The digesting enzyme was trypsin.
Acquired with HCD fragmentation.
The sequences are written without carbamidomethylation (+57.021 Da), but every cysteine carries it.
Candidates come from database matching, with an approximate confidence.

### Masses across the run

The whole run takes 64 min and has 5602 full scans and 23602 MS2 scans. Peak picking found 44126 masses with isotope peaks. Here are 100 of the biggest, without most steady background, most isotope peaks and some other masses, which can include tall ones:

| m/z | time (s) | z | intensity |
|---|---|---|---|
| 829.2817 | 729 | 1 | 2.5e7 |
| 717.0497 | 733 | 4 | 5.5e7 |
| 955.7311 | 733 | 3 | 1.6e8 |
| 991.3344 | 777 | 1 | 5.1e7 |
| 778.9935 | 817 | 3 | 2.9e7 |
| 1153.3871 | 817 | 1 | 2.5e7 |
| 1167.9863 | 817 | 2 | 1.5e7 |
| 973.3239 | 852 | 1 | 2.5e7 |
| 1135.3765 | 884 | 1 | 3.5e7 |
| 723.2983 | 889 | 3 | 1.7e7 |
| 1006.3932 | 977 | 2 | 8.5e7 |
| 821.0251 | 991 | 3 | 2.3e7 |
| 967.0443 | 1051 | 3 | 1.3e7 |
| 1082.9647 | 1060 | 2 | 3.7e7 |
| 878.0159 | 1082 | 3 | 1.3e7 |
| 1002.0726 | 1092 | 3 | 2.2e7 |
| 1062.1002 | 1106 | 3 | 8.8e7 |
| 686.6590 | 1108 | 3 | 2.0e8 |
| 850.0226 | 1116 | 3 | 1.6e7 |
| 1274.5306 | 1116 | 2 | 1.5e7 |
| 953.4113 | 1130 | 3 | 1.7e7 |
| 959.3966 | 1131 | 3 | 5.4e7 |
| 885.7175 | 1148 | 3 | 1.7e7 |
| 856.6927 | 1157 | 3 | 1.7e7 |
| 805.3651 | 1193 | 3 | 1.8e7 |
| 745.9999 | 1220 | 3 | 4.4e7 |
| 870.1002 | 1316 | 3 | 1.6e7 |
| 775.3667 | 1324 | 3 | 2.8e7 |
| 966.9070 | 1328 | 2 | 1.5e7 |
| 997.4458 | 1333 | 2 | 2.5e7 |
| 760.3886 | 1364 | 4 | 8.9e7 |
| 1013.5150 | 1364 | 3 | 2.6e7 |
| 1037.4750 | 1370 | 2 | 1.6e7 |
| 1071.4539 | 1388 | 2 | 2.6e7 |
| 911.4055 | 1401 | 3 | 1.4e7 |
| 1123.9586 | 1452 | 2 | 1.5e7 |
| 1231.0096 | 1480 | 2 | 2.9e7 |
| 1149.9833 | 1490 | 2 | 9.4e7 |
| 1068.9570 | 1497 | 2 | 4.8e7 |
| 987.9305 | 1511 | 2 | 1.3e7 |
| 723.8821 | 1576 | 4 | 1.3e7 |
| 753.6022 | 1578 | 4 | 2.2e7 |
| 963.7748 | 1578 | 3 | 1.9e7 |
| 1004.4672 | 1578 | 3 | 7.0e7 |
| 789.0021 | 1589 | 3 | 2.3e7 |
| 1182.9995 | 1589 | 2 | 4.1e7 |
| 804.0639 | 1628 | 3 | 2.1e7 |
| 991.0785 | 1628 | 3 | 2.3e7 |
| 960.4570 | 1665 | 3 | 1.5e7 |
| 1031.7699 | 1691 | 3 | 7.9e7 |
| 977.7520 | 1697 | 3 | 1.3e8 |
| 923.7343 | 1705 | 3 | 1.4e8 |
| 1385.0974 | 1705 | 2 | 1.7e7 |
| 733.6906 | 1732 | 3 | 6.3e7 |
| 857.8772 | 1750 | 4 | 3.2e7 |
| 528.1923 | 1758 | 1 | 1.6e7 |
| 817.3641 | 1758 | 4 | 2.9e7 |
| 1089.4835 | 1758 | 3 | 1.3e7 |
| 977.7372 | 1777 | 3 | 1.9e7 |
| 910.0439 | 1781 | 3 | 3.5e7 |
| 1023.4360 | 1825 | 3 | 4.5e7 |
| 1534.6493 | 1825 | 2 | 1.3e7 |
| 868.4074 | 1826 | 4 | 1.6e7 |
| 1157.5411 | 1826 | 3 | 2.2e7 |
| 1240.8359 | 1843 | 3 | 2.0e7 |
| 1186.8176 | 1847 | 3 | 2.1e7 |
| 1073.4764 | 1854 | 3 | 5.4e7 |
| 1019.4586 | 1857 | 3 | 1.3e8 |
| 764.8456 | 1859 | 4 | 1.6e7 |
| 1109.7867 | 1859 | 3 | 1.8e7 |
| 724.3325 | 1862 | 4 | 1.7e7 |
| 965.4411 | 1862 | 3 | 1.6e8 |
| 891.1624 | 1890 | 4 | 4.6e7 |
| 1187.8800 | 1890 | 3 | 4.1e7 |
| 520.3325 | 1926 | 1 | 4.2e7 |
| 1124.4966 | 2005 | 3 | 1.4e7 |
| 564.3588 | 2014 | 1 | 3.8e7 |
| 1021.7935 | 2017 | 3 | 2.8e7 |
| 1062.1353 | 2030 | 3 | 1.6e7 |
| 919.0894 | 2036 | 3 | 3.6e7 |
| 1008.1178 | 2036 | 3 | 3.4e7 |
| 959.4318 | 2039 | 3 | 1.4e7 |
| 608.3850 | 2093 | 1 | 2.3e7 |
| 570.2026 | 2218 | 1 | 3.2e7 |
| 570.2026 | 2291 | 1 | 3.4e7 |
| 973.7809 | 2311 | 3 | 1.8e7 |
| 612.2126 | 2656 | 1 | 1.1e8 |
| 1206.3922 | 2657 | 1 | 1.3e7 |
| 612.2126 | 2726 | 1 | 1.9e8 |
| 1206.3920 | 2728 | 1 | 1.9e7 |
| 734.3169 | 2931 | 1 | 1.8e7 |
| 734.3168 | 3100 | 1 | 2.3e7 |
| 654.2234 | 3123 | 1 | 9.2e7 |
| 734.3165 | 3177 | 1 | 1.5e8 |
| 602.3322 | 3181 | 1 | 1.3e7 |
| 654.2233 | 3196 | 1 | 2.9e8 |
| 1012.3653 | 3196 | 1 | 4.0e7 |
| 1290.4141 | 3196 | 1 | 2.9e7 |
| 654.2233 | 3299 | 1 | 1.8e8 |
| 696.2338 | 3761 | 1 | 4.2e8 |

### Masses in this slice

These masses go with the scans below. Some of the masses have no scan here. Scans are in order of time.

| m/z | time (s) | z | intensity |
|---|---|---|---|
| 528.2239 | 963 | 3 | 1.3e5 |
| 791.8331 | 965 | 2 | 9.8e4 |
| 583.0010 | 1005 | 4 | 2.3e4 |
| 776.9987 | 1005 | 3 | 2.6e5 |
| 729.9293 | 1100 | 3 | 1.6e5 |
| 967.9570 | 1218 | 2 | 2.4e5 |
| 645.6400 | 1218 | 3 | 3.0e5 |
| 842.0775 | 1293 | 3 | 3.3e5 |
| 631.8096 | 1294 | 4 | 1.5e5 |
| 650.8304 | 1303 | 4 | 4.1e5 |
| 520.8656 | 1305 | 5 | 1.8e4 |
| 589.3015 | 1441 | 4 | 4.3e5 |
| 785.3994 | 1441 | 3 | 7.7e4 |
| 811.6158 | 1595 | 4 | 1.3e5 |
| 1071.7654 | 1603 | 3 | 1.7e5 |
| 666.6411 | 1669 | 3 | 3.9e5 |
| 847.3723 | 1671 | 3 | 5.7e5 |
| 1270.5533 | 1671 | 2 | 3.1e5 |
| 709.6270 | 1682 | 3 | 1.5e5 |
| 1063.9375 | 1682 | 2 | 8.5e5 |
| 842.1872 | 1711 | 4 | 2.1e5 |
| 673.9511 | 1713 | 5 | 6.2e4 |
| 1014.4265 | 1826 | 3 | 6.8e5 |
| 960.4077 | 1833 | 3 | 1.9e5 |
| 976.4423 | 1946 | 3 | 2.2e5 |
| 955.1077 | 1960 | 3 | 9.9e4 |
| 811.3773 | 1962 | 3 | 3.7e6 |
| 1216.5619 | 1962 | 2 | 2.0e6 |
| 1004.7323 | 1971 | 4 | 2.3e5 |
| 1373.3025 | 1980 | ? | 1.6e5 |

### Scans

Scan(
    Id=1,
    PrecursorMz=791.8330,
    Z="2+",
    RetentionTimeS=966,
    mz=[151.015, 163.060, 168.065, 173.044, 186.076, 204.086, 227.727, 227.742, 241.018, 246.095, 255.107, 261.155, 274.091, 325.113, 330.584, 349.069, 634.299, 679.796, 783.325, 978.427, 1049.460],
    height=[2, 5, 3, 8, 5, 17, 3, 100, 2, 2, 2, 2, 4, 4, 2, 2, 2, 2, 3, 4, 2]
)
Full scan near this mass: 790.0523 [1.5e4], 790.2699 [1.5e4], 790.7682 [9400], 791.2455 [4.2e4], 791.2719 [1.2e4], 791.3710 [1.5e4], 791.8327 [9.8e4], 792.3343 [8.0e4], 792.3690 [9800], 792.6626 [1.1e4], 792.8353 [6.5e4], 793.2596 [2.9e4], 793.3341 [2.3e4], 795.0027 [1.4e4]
Peak annotations: y8 at 978.427, parent-NH3++ at 783.325, y9 at 1049.460, y2 at 261.155, b3-H2O at 255.107, y5 at 634.299
Top candidate: TGNCTATDQNCVNK (fairly confident, 90%)

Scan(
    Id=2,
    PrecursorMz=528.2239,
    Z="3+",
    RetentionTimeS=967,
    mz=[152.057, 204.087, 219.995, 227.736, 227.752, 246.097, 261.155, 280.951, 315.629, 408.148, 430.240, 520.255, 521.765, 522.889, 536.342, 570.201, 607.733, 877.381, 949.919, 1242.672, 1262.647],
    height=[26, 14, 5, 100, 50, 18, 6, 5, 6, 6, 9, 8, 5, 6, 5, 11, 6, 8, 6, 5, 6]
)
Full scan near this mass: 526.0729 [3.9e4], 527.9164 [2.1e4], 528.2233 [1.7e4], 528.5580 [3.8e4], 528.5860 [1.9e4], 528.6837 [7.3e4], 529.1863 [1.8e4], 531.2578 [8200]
Peak annotations: y7 at 877.381, y4 at 520.255, y2 at 261.155
Top candidate: TGNCTATDQNCVNK (tentative, 60%)

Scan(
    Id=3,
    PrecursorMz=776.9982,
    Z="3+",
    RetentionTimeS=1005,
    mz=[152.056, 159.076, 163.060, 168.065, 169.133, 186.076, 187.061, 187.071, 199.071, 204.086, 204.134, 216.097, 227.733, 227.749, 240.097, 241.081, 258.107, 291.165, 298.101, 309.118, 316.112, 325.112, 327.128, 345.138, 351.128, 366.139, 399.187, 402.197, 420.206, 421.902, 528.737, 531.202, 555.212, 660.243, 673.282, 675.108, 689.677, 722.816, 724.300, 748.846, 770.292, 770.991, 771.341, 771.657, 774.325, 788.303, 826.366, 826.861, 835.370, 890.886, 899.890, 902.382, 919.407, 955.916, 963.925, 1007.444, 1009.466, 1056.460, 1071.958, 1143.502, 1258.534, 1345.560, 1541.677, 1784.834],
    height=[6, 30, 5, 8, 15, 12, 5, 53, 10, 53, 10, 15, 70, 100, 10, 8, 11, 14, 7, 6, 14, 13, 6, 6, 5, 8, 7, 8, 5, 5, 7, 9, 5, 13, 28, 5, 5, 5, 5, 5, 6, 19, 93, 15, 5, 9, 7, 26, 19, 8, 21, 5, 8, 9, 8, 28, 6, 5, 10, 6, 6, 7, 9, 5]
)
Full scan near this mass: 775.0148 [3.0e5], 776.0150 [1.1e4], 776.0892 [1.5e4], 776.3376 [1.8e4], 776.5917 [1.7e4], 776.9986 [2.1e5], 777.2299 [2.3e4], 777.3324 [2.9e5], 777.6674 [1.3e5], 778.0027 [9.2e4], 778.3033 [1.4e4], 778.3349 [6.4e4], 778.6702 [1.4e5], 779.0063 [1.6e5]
Peak annotations: y14++ at 771.341, b2 at 187.071, a2 at 159.076, y12++ at 673.282, y18++ at 1007.444, y15-NH3++ at 826.861, y16++ at 899.890, y15++ at 835.370, parent-H2O+++ at 770.991, internal SQ at 216.097, y3 at 291.165, b3 at 316.112, b6 at 660.243, internal QE at 258.107, y19++ at 1071.958, internal QE-H2O at 240.097, y2 at 204.134, y14 at 1541.677, b7 at 788.303, b5 at 531.202, y8 at 919.407, y4-H2O at 402.197, y17++ at 963.925, y16-H2O++ at 890.886, y15-H2O++ at 826.366, y12 at 1345.560, internal PVSD at 399.187, y9++ at 528.737, b3-H2O at 298.101, internal ESQ at 345.138, y10 at 1143.502, internal ESQ-H2O at 327.128, y11 at 1258.534, b7-H2O at 770.292, y9 at 1056.460, y8-NH3 at 902.382, y4 at 420.206, y13++ at 722.816, y7-NH3 at 774.325
Top candidate: GEESQEQPVSDSHQQQDESGK (confident, 99%)

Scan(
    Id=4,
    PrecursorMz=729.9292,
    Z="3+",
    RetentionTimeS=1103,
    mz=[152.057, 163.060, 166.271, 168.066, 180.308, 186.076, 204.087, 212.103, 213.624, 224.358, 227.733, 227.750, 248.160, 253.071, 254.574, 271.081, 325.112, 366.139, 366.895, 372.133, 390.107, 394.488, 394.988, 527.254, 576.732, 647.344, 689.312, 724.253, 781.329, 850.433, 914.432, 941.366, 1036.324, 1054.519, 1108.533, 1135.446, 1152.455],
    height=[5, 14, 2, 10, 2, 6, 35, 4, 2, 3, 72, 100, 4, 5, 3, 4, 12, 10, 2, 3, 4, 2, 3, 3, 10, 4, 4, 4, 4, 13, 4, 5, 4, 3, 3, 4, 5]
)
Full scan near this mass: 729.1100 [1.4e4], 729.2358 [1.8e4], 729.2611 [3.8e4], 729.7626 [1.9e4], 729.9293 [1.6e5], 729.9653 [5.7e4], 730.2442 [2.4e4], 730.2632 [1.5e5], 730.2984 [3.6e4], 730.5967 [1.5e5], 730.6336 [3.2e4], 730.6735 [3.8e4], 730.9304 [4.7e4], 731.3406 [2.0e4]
Peak annotations: y9++ at 576.732, y9 at 1152.455, y7 at 941.366, parent-NH3+++ at 724.253, b11 at 1036.324, y2 at 248.160, y6 at 781.329, b4 at 390.107
Top candidate: DGGCCGGSGNNPNCCMNQTK (fairly confident, 90%)

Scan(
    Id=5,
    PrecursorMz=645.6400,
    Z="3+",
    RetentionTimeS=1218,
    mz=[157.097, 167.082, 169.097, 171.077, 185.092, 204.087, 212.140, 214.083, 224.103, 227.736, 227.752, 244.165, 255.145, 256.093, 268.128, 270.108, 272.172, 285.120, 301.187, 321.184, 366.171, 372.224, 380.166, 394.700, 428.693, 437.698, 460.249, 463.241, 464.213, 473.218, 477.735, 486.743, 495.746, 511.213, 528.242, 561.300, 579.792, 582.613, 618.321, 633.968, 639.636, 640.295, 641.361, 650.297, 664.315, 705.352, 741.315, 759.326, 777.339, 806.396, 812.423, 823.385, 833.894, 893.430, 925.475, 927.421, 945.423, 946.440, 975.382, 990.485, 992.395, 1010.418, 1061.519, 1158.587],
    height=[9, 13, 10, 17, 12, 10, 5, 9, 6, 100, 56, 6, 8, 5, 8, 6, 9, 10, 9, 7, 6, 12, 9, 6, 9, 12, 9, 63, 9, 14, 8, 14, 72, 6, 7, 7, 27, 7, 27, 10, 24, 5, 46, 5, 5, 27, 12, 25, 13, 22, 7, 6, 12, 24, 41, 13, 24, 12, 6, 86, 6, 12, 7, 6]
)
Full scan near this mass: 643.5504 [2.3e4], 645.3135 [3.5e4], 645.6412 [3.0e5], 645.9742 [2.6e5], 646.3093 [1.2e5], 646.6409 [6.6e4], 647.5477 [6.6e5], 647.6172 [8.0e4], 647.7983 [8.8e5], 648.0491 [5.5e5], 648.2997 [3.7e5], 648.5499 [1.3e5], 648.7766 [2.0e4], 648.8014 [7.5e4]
Peak annotations: y10 at 990.485, y10++ at 495.746, y12++ at 579.792, y6 at 618.321, y7 at 705.352, b9-H2O at 759.326, y9 at 893.430, b11 at 945.423, parent-H2O+++ at 639.636, y8 at 806.396, y10-H2O++ at 486.743, b9 at 777.339, internal SP-H2O at 167.082, b11-H2O at 927.421, internal SP at 185.092, internal PA at 169.097, internal SP-CO at 157.097, y2 at 272.172, y4 at 460.249, y2-NH3 at 255.145, b6-H2O at 528.242, y5 at 561.300, y11 at 1061.519, y18-NH3++ at 823.385, y12 at 1158.587, y8-H2O++ at 394.700, b3-NH3 at 256.093
Top candidate: QGSSSVSGSPAPSTSGTSTPR (confident, 99%)

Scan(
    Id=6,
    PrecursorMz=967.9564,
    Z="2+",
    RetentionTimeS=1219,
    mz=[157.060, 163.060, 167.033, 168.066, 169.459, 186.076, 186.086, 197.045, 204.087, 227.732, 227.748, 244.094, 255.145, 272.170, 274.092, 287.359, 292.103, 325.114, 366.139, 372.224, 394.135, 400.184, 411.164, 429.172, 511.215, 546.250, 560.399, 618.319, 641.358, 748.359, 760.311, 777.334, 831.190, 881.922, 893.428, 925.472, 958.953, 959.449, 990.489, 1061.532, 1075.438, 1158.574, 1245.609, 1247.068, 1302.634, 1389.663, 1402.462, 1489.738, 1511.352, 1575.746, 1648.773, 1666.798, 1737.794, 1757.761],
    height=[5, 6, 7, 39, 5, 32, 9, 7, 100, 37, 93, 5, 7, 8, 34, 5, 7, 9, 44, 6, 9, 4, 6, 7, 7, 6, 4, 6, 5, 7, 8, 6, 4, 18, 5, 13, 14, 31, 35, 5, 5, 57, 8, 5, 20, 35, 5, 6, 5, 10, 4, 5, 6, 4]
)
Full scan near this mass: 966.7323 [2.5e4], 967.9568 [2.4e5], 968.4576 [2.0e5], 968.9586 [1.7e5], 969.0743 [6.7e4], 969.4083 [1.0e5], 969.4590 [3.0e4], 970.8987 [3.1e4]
Same neutral mass as scan 5, at another charge and at about the same time. The peaks in common include that scan's b9, y2, y6, y9, y10, y11 and y12.
Peak annotations: y12 at 1158.574, y15 at 1389.663, y10 at 990.489, parent-NH3++ at 959.449, y14 at 1302.634, parent-H2O++ at 958.953, y17 at 1575.746, b2 at 186.086, b9-NH3 at 760.311, y2 at 272.170, y13 at 1245.609, b5-H2O at 429.172, y2-NH3 at 255.145, b9 at 777.334, y6 at 618.319, b6 at 546.250, y9 at 893.428, y11 at 1061.532
Top candidate: QGSSSVSGSPAPSTSGTSTPR (confident, 99%)

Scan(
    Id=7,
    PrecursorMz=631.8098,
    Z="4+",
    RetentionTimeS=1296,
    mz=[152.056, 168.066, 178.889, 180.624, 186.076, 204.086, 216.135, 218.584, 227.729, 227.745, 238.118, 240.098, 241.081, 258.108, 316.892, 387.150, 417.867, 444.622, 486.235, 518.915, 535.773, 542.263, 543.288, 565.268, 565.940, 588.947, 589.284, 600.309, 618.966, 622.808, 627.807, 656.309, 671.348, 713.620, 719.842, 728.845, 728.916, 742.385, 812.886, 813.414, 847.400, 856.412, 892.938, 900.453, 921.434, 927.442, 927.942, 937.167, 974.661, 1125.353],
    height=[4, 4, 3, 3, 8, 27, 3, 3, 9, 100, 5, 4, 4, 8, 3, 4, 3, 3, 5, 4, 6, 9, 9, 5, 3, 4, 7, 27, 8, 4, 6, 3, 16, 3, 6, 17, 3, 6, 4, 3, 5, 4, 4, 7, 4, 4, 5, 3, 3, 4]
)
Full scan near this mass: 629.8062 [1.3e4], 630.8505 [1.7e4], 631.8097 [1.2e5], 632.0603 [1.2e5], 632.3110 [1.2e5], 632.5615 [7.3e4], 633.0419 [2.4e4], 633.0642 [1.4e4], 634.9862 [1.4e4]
Peak annotations: y6 at 600.309, b13++ at 728.845, y7 at 671.348, y5 at 543.288, b2 at 258.108, y10 at 900.453, y8 at 742.385, b13-H2O++ at 719.842, b16-H2O++ at 847.400, b18++ M+1 at 927.942, b2-NH3 at 241.081, b3 at 387.150, b18++ at 927.442, b15++ at 812.886, b2-H2O at 240.098, b16++ at 856.412, y9 at 813.414
Top candidate: QEEPPPGPQRPDQPASAAAGPGNQK (fairly confident, 90%)

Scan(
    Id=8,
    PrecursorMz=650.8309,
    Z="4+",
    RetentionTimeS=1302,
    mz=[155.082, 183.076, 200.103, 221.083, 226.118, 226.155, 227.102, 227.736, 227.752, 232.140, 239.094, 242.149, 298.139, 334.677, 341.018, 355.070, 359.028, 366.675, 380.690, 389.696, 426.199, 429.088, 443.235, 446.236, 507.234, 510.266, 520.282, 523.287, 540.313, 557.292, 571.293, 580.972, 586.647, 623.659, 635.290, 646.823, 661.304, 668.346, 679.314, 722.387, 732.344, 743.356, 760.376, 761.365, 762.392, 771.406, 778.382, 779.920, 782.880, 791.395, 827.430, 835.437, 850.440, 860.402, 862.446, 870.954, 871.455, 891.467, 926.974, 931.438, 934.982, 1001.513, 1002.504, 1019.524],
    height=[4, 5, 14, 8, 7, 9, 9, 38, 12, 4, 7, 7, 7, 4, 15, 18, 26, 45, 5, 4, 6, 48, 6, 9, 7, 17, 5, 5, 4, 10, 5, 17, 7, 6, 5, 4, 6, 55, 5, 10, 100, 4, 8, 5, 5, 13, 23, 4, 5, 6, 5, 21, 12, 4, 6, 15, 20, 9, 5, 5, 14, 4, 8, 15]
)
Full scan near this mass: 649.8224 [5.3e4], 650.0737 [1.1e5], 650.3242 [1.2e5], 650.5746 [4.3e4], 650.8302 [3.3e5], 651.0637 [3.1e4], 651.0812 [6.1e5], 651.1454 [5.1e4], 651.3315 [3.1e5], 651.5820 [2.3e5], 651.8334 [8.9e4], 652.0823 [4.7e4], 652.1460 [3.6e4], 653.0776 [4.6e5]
Peak annotations: y6 at 732.344, y6-CH4SO at 668.346, y6++ at 366.675, b8 at 778.382, b16++ at 835.437, b17++ M+1 at 871.455, b17+++ at 580.972, b10++ at 510.266, b10 at 1019.524, b17++ at 870.954, b2 at 200.103, b18++ at 934.982, b15++ at 771.406, b16+++ at 557.292, b9 at 891.467, b9++ at 446.236, internal PK at 226.155, internal PE at 227.102, b10-NH3 at 1002.504, b8-H2O at 760.376, internal PEA at 298.139, y4 at 507.234, internal LQ at 242.149, internal QP at 226.118, b7-H2O at 661.304, b18+++ at 623.659, y14++ at 791.395, internal PEAQ at 426.199, y4-CH4SO at 443.235, b17-NH3++ at 862.446, b8-H2O++ at 380.690, internal PKPEA at 523.287, y5 at 635.290, b7 at 679.314, y8 at 931.438, y5-CH4SO at 571.293, y14-NH3++ at 782.880, b2-NH3 at 183.076, internal GP at 155.082, y2 at 232.140, y7 at 860.402, b8++ at 389.696, b10-H2O at 1001.513, y6-CH4SO++ at 334.677
Top candidate: QAHSGPTVLQPKPEAQAQPQM[Oxidation]QGR (confident, 99%)

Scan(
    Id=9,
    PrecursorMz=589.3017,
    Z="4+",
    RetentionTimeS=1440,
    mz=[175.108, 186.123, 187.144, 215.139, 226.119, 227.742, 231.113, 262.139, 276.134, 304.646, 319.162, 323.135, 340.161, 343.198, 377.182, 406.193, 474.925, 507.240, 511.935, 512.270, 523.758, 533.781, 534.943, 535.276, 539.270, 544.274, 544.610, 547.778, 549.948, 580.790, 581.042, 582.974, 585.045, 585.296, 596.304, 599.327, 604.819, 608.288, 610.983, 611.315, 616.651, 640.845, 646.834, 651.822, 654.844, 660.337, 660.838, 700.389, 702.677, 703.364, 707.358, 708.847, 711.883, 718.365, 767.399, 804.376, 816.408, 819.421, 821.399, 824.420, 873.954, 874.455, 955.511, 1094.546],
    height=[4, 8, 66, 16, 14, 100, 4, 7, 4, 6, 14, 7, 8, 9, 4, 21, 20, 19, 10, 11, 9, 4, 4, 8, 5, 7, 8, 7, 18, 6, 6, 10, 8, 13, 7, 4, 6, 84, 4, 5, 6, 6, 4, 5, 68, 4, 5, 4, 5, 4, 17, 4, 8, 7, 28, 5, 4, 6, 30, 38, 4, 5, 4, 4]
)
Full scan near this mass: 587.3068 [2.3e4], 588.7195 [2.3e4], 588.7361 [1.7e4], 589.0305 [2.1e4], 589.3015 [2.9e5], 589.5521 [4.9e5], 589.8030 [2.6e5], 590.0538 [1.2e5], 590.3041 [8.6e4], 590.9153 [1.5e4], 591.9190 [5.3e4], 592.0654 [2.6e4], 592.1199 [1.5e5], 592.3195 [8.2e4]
Peak annotations: y6 at 608.288, b12++ at 654.844, a2 at 187.144, b15++ at 824.420, y8 at 821.399, b14++ at 767.399, y4 at 406.193, y5 at 507.240, b15+++ at 549.948, y7 at 707.358, b2 at 215.139, y3 at 319.162, internal QP at 226.119, parent-NH3++++ M+1 at 585.296, b14+++ M+1 at 512.270, b16+++ at 582.974, b14+++ at 511.935, y10++ at 523.758, b3 at 343.198, internal PQN at 340.161, parent-NH3++++ at 585.045, y2 at 262.139, y6++ at 304.646, b17+++ at 616.651, b16++ M+1 at 874.455, y8-NH3 at 804.376, y13++ at 651.822, b16++ at 873.954, b8 at 955.511, internal QF at 276.134, b13++ at 703.364, internal QFT at 377.182
Top candidate: TLQFTAHRPAGQPQNVTTSGDK (confident, 99%)

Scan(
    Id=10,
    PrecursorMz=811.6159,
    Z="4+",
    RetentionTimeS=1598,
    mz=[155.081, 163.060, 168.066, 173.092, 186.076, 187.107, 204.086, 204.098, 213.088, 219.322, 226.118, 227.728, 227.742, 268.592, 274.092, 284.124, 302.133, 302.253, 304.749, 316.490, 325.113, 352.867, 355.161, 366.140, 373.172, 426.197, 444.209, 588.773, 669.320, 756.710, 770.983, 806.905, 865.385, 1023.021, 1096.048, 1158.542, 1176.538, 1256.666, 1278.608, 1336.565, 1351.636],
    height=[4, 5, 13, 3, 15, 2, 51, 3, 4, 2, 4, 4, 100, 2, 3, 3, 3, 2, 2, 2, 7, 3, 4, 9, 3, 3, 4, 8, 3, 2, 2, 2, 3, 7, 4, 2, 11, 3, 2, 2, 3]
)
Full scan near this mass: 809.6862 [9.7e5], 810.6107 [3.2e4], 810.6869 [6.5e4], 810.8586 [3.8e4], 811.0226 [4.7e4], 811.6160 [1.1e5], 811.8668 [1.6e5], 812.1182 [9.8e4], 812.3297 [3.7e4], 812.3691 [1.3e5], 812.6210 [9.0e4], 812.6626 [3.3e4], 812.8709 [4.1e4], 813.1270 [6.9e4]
Peak annotations: y11 at 1176.538, y11++ at 588.773, b5 at 444.209, b2-H2O at 155.081, b4-H2O at 355.161, b4 at 373.172, y8 at 865.385, b3-H2O at 284.124, b7 at 669.320, b5-H2O at 426.197, b3 at 302.133, b2 at 173.092
Top candidate: ATEAAPQPQEASGEAEATEQAPDVSEQADTSK (tentative, 60%)

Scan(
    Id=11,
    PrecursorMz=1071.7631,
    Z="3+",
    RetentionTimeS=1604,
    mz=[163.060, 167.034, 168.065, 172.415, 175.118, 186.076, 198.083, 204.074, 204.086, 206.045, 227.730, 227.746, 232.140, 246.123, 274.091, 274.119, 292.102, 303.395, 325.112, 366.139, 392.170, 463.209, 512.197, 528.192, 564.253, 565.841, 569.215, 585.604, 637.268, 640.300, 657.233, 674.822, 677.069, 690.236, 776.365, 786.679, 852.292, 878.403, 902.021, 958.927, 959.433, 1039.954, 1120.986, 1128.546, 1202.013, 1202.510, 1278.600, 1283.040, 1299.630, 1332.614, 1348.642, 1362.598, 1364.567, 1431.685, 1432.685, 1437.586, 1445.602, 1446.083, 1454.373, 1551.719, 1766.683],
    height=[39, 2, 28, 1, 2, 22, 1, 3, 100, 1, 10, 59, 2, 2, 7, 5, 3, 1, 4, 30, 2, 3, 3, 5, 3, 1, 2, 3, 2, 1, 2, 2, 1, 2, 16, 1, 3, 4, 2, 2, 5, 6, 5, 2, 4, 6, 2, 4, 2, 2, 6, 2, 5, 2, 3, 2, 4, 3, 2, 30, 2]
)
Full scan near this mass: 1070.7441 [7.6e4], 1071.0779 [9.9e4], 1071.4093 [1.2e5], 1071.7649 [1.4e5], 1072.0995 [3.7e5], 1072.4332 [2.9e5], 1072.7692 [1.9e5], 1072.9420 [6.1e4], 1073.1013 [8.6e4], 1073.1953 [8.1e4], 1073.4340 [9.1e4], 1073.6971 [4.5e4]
Peak annotations: ox HexNAc at 204.086, Y1 at 1551.719, ox HexHexNAc at 366.139, ox HexNAc-2H2O at 168.065, ox HexNAc-H2O at 186.076, Y1++ at 776.365, Y0 at 1348.642, Y4++ at 1039.954, b2 at 274.119, Y5++ at 1120.986, ox Hex2HexNAc at 528.192, y9-NH3 at 959.433, y4 at 463.209, Y2+++ at 585.604, y5 at 564.253, a2 at 246.123, Y3++ at 958.927, y3 at 392.170, y1 at 175.118, y2 at 232.140, Y0++ at 674.822
Top candidate: SWVQGNLTACGR, glycosylated (about 1865 Da of glycan, composition uncertain) (fairly confident, 90%)

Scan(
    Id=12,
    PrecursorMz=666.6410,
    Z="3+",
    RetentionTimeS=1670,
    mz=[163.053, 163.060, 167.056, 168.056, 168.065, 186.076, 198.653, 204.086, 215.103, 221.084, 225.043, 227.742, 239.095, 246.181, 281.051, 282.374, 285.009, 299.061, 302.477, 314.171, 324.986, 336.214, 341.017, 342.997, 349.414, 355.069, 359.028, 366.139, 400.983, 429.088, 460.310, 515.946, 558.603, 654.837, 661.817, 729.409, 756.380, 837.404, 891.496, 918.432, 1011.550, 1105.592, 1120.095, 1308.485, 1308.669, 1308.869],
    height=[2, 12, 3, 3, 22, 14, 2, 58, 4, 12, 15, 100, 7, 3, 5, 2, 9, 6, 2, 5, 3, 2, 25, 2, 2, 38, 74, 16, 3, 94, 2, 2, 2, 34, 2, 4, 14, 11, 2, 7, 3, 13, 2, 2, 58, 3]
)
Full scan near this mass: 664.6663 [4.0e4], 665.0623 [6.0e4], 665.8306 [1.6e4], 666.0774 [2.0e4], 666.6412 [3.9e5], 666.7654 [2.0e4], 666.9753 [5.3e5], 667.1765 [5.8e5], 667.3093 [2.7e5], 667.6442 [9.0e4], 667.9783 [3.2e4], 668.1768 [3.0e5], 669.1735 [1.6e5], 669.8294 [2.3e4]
Peak annotations: ox HexNAc at 204.086, Y1 at 1308.669, Y1++ at 654.837, ox HexNAc-2H2O at 168.065, ox HexHexNAc at 366.139, ox HexNAc-H2O at 186.076, Y2++ at 756.380, Y0 at 1105.592, Y3++ at 837.404, Y4++ at 918.432, b3 at 314.171, b2 at 215.103, y2 at 246.181, Y3+++ at 558.603, y8 at 891.496, y4 at 460.310
Top candidate: VDVMN[Glycan:HexNAc2Hex3]STLVK (fairly confident, 90%)

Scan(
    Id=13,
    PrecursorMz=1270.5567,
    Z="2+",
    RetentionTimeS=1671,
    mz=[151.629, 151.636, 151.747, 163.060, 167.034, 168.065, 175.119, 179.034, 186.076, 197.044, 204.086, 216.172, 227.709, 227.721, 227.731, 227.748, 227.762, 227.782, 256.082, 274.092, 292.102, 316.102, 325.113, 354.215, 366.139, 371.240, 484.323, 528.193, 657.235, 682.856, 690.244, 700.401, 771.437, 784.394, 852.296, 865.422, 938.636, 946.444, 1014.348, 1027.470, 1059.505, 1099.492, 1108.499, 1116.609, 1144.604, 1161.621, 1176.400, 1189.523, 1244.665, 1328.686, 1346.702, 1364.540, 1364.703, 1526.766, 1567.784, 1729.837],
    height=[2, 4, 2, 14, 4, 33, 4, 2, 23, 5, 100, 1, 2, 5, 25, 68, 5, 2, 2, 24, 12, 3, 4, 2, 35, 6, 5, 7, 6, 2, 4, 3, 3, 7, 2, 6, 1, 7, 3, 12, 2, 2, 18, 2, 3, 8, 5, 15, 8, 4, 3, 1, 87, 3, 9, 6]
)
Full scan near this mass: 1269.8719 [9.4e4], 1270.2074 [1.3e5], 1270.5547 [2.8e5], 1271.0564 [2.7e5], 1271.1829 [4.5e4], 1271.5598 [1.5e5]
Peak annotations: ox HexNAc at 204.086, Y1 at 1364.703, ox HexHexNAc at 366.139, ox HexNAc-2H2O at 168.065, ox HexNAc-H2O at 186.076, Y5++ at 1027.470, Y2 at 1567.784, Y0 at 1161.621, ox Hex2HexNAc at 528.193, Y4++ at 946.444, Y2++ at 784.394, Y3 at 1729.837, Y3++ at 865.422, y3 at 371.240, y4 at 484.323, y1 at 175.119, y7 at 771.437, y6 at 700.401, y3-NH3 at 354.215, Y1++ at 682.856
Top candidate: IYNASELPVR carrying about 1378 Da of N-glycan of unsettled composition (fairly confident, 90%)

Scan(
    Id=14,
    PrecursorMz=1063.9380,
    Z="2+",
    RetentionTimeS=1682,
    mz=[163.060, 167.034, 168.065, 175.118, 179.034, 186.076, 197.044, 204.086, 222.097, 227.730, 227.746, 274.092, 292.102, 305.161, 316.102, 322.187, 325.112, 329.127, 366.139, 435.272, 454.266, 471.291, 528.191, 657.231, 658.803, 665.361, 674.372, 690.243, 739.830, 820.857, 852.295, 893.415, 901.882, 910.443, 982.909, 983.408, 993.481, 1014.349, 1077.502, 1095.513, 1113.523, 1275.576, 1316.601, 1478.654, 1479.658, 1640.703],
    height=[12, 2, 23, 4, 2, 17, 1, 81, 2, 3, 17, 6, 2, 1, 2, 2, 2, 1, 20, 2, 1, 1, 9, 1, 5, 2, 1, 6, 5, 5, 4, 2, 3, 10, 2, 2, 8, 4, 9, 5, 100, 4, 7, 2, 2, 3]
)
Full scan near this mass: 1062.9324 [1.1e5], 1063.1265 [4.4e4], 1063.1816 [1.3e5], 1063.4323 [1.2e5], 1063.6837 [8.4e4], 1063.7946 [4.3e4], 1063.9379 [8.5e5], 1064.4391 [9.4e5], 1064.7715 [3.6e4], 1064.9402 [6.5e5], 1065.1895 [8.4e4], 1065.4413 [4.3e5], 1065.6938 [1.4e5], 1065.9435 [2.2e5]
Peak annotations: Y1 at 1113.523, ox HexNAc at 204.086, ox HexNAc-2H2O at 168.065, ox HexHexNAc at 366.139, ox HexNAc-H2O at 186.076, Y0 at 910.443, ox Hex2HexNAc at 528.191, Y2 at 1316.601, Y4++ at 820.857, Y2++ at 658.803, Y3++ at 739.830, y1 at 175.118, Y5++ at 901.882, Y4 at 1640.703, y3 at 435.272, y5 at 665.361, Y3 M+1 at 1479.658, Y3 at 1478.654, y2 at 322.187, y2-NH3 at 305.161, b3-H2O at 329.127
Top candidate: NMTEIFR, glycosylated (about 1216 Da of glycan, composition uncertain) (fairly confident, 90%)

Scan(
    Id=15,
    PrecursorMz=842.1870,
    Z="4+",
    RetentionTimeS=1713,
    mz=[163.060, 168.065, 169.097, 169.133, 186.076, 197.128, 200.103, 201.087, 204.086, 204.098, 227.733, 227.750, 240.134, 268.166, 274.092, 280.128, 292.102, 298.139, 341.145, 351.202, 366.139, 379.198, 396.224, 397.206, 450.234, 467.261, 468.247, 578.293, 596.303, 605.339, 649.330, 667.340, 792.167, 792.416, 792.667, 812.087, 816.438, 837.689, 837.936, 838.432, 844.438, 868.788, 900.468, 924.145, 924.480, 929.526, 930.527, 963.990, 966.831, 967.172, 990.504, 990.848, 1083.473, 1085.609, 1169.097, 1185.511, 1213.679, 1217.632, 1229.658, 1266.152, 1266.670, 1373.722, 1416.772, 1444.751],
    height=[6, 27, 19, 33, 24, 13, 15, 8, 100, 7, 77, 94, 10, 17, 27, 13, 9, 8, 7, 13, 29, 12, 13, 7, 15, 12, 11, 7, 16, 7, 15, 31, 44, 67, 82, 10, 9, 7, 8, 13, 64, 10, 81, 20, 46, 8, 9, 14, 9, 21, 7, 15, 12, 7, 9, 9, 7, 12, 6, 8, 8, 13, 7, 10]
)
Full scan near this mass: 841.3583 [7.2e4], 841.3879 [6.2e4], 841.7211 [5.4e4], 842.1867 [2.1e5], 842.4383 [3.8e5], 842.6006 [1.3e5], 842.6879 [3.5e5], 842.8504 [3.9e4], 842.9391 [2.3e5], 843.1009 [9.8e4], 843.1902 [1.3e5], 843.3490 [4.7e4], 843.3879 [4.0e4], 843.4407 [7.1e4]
Peak annotations: y34++++ M+2 at 792.667, y29+++ at 900.468, y34++++ M+1 at 792.416, y27+++ at 844.438, y30+++ M+1 at 924.480, y34++++ at 792.167, b7 at 667.340, y31+++ M+1 at 967.172, y30+++ at 924.145, internal APV at 268.166, b6 at 596.303, internal AAG at 200.103, b7-H2O at 649.330, b5-H2O at 450.234, y21++ at 963.990, internal PVAQ at 396.224, y14 at 1373.722, b3-H2O at 280.128, y26++ at 1217.632, internal PVAQA at 467.261, b4-H2O at 379.198, b5 at 468.247, internal APA at 240.134, y26+++ at 812.087, y15 at 1444.751, y8 M+1 at 930.527, y7 at 816.438, y25++ at 1169.097, y31+++ at 966.831, parent-NH3++++ at 837.936, y8 at 929.526, y27++ at 1266.152, b3 at 298.139, b2 at 201.087, y3++ at 204.098, internal PAGD at 341.145, b4 at 397.206, internal PPPGQK at 605.339, y10 at 1085.609, y32+++ at 990.504, parent-H2O++++ at 837.689, b6-H2O at 578.293, y12 at 1229.658
Top candidate: EAPVAQAPAPPPGQKPAGDAAAGSGSGVLGRPVMEK (fairly confident, 90%)

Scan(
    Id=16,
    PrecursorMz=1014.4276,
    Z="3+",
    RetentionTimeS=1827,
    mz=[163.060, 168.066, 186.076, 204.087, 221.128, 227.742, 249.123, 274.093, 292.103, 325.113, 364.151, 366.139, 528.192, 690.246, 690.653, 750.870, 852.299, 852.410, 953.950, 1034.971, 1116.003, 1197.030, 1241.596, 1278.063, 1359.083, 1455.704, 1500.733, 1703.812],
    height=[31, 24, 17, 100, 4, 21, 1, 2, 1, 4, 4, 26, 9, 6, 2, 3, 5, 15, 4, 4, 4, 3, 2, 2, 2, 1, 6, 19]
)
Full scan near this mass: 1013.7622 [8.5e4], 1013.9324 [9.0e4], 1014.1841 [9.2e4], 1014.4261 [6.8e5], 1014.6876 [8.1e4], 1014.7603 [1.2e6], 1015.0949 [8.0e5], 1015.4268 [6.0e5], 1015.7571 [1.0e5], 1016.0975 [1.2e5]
Peak annotations: nothing assigned
Top candidate: unidentified

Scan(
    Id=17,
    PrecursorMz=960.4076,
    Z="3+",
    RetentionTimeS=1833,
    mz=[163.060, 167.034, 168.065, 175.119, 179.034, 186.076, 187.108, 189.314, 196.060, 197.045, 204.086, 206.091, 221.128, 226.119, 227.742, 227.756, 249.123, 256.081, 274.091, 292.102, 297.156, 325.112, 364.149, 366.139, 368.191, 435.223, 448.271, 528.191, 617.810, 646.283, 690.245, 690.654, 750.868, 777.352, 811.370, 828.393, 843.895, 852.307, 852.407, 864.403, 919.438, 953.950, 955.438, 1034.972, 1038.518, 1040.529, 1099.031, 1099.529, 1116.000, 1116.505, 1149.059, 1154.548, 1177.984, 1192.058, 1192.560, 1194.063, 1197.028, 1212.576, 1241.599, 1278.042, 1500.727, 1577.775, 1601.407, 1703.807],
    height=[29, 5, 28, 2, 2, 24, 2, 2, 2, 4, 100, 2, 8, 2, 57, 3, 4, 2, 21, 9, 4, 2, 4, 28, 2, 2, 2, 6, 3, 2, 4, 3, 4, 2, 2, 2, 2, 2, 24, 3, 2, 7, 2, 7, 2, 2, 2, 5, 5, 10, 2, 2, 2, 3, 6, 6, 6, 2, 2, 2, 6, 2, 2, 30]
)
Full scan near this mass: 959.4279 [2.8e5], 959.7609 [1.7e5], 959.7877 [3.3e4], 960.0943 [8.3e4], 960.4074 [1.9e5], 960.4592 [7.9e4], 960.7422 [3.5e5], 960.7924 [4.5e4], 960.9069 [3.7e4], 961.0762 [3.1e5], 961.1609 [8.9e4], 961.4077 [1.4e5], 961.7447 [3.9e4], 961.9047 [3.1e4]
Peak annotations: ox HexNAc at 204.086, Y1 at 1703.807, ox HexNAc-2H2O at 168.065, ox HexHexNAc at 366.139, ox HexNAc-H2O at 186.076, Y1++ at 852.407, Y4++ M+1 at 1116.505, a2 at 221.128, Y2++ at 953.950, Y3++ at 1034.972, Y0 at 1500.727, ox Hex2HexNAc at 528.191, Y5++ at 1197.028, Y4++ at 1116.000, Y0++ at 750.868, b3 at 364.149, b2 at 249.123, y11-H2O++ at 617.810, y9 at 1038.518, internal VS at 187.108, b7 at 811.370, b6-H2O at 646.283, y4 at 448.271
Top candidate: TFDVSNFQNSTIK with an N-glycan of about 1378 Da, composition not settled (fairly confident, 90%)

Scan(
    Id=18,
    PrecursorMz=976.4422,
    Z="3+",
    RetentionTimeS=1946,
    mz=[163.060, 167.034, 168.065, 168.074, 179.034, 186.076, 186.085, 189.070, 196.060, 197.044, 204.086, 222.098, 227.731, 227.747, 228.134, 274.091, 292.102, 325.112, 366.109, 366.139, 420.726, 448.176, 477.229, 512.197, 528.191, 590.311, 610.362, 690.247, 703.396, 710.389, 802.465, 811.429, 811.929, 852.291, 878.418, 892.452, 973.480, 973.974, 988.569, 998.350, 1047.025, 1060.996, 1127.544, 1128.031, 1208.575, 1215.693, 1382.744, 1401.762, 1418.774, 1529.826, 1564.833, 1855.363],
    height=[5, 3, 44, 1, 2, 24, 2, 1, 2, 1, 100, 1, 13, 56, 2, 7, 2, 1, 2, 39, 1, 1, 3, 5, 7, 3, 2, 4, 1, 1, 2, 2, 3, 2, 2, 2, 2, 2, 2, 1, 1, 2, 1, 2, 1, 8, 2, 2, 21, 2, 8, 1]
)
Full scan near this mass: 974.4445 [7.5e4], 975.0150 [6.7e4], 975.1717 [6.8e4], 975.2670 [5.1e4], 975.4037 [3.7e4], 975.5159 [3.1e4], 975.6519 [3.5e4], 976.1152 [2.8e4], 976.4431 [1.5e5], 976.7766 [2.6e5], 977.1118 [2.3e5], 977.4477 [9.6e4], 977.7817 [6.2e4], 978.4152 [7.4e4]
Peak annotations: ox HexNAc at 204.086, ox HexNAc-2H2O at 168.065, ox HexHexNAc at 366.139, ox HexNAc-H2O at 186.076, Y1 at 1418.774, Y1+Fuc at 1564.833, Y0 at 1215.693, ox Hex2HexNAc at 528.191, ox HexHexNAcFuc at 512.197, y5 at 477.229, Y2++ M+1 at 811.929, y6 at 590.311, y10 at 988.569, Y4++ M+1 at 973.974, y8 at 802.465, b2 at 228.134, Y3++ at 892.452, Y2++ at 811.429, Y4++ at 973.480, y7 at 703.396
Top candidate: NLSVVILGASDK, glycosylated (about 1712 Da of glycan, composition uncertain) (fairly confident, 90%)

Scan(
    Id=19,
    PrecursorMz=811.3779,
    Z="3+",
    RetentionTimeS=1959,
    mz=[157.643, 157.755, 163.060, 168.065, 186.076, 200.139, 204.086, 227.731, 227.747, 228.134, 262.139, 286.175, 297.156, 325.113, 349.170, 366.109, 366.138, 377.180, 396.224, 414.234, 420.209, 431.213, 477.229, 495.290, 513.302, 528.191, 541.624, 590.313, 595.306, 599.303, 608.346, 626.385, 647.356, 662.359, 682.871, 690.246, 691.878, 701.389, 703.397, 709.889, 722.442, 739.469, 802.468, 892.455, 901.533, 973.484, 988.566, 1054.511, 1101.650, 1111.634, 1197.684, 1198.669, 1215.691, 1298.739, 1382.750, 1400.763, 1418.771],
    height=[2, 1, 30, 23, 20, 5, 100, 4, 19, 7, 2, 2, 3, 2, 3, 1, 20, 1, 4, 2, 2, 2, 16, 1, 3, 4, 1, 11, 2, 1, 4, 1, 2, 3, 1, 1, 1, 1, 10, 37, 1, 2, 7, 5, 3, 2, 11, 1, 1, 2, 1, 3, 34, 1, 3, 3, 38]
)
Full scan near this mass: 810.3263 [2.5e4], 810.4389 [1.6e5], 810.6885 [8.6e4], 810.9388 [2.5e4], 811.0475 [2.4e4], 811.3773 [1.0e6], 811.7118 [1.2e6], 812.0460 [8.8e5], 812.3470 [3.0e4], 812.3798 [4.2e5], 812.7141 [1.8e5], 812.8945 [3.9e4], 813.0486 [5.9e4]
Peak annotations: ox HexNAc at 204.086, Y1 at 1418.771, Y1++ at 709.889, Y0 at 1215.691, ox HexNAc-2H2O at 168.065, ox HexNAc-H2O at 186.076, ox HexHexNAc at 366.138, y5 at 477.229, y10 at 988.566, y6 at 590.313, y7 at 703.397, b2 at 228.134, y8 at 802.468, a2 at 200.139, Y3++ at 892.455, b4-H2O at 396.224, ox Hex2HexNAc at 528.191, Y0++ at 608.346, y9 at 901.533, b5 at 513.302, y3 at 349.170, b3-H2O at 297.156, y4 at 420.209, Y4++ at 973.484, b4 at 414.234, b7 at 739.469, y2 at 262.139, Y3+++ at 595.306, internal SVV at 286.175, b6 at 626.385, b7-NH3 at 722.442, b5-H2O at 495.290, y11 at 1101.650, Y5++ at 1054.511
Top candidate: N[Glycan:HexNAc2Hex5]LSVVILGASDK (fairly confident, 90%)

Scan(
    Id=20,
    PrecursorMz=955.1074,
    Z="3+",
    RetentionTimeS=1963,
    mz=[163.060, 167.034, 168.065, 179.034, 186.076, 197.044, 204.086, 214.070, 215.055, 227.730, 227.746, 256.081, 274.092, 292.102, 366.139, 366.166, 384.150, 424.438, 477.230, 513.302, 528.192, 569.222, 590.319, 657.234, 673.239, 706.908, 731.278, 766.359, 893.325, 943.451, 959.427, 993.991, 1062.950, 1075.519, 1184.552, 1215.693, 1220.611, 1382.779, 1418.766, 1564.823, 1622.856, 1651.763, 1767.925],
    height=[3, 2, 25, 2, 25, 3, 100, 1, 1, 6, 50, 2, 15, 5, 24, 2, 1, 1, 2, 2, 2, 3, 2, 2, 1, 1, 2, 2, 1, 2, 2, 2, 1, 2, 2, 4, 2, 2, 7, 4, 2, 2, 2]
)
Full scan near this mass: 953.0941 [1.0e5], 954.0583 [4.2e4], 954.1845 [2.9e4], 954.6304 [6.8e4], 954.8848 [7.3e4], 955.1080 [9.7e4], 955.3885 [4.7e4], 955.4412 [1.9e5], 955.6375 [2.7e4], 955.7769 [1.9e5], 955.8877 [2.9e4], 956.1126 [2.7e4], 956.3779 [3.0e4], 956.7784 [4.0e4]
Peak annotations: ox HexNAc at 204.086, ox HexNAc-2H2O at 168.065, ox HexNAc-H2O at 186.076, ox HexHexNAc at 366.139, Y1 at 1418.766, Y0 at 1215.693, Y1+Fuc at 1564.823, ox Hex2HexNAc at 528.192, Y2+Fuc at 1767.925, b5 at 513.302, y6 at 590.319, y5 at 477.230
Top candidate: NLSVVILGASDK, glycosylated (about 1648 Da of glycan, composition uncertain) (fairly confident, 90%)

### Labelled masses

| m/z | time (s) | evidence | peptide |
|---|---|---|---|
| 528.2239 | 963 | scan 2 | TGNCTATDQNCVNK (uncertain) |
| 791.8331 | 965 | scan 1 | TGNCTATDQNCVNK |
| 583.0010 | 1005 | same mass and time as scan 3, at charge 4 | GEESQEQPVSDSHQQQDESGK |
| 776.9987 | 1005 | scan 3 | GEESQEQPVSDSHQQQDESGK |
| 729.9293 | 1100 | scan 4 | DGGCCGGSGNNPNCCMNQTK |
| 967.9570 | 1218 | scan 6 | QGSSSVSGSPAPSTSGTSTPR |
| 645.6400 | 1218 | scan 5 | QGSSSVSGSPAPSTSGTSTPR |
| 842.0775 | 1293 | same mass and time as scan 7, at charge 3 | QEEPPPGPQRPDQPASAAAGPGNQK |
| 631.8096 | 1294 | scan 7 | QEEPPPGPQRPDQPASAAAGPGNQK |
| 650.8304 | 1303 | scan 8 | QAHSGPTVLQPKPEAQAQPQM[Oxidation]QGR |
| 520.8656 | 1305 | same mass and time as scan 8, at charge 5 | QAHSGPTVLQPKPEAQAQPQM[Oxidation]QGR |
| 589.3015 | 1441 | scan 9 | TLQFTAHRPAGQPQNVTTSGDK |
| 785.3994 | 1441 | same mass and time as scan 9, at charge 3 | TLQFTAHRPAGQPQNVTTSGDK |
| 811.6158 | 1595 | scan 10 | ATEAAPQPQEASGEAEATEQAPDVSEQADTSK (uncertain) |
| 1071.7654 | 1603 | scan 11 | SWVQGNLTACGR with an N-glycan of about 1865 Da, composition not settled |
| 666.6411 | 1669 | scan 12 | VDVMN[Glycan:HexNAc2Hex3]STLVK |
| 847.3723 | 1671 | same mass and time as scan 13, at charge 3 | IYNASELPVR carrying about 1378 Da of N-glycan of unsettled composition |
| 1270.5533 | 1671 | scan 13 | IYNASELPVR with an N-glycan of about 1378 Da, composition not settled |
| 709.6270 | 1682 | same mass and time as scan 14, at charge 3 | NMTEIFR carrying about 1216 Da of N-glycan of unsettled composition |
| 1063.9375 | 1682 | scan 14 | NMTEIFR carrying about 1216 Da of N-glycan of unsettled composition |
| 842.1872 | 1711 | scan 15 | EAPVAQAPAPPPGQKPAGDAAAGSGSGVLGRPVMEK |
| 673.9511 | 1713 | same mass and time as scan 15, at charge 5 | EAPVAQAPAPPPGQKPAGDAAAGSGSGVLGRPVMEK |
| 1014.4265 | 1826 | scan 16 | unknown |
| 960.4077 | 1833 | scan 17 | TFDVSNFQNSTIK plus an N-glycan near 1378 Da; its composition is open |
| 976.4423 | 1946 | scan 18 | NLSVVILGASDK plus an N-glycan near 1712 Da; its composition is open |
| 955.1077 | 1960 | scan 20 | NLSVVILGASDK carrying about 1648 Da of N-glycan of unsettled composition |
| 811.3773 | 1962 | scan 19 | N[Glycan:HexNAc2Hex5]LSVVILGASDK |
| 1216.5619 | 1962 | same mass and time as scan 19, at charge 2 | N[Glycan:HexNAc2Hex5]LSVVILGASDK |
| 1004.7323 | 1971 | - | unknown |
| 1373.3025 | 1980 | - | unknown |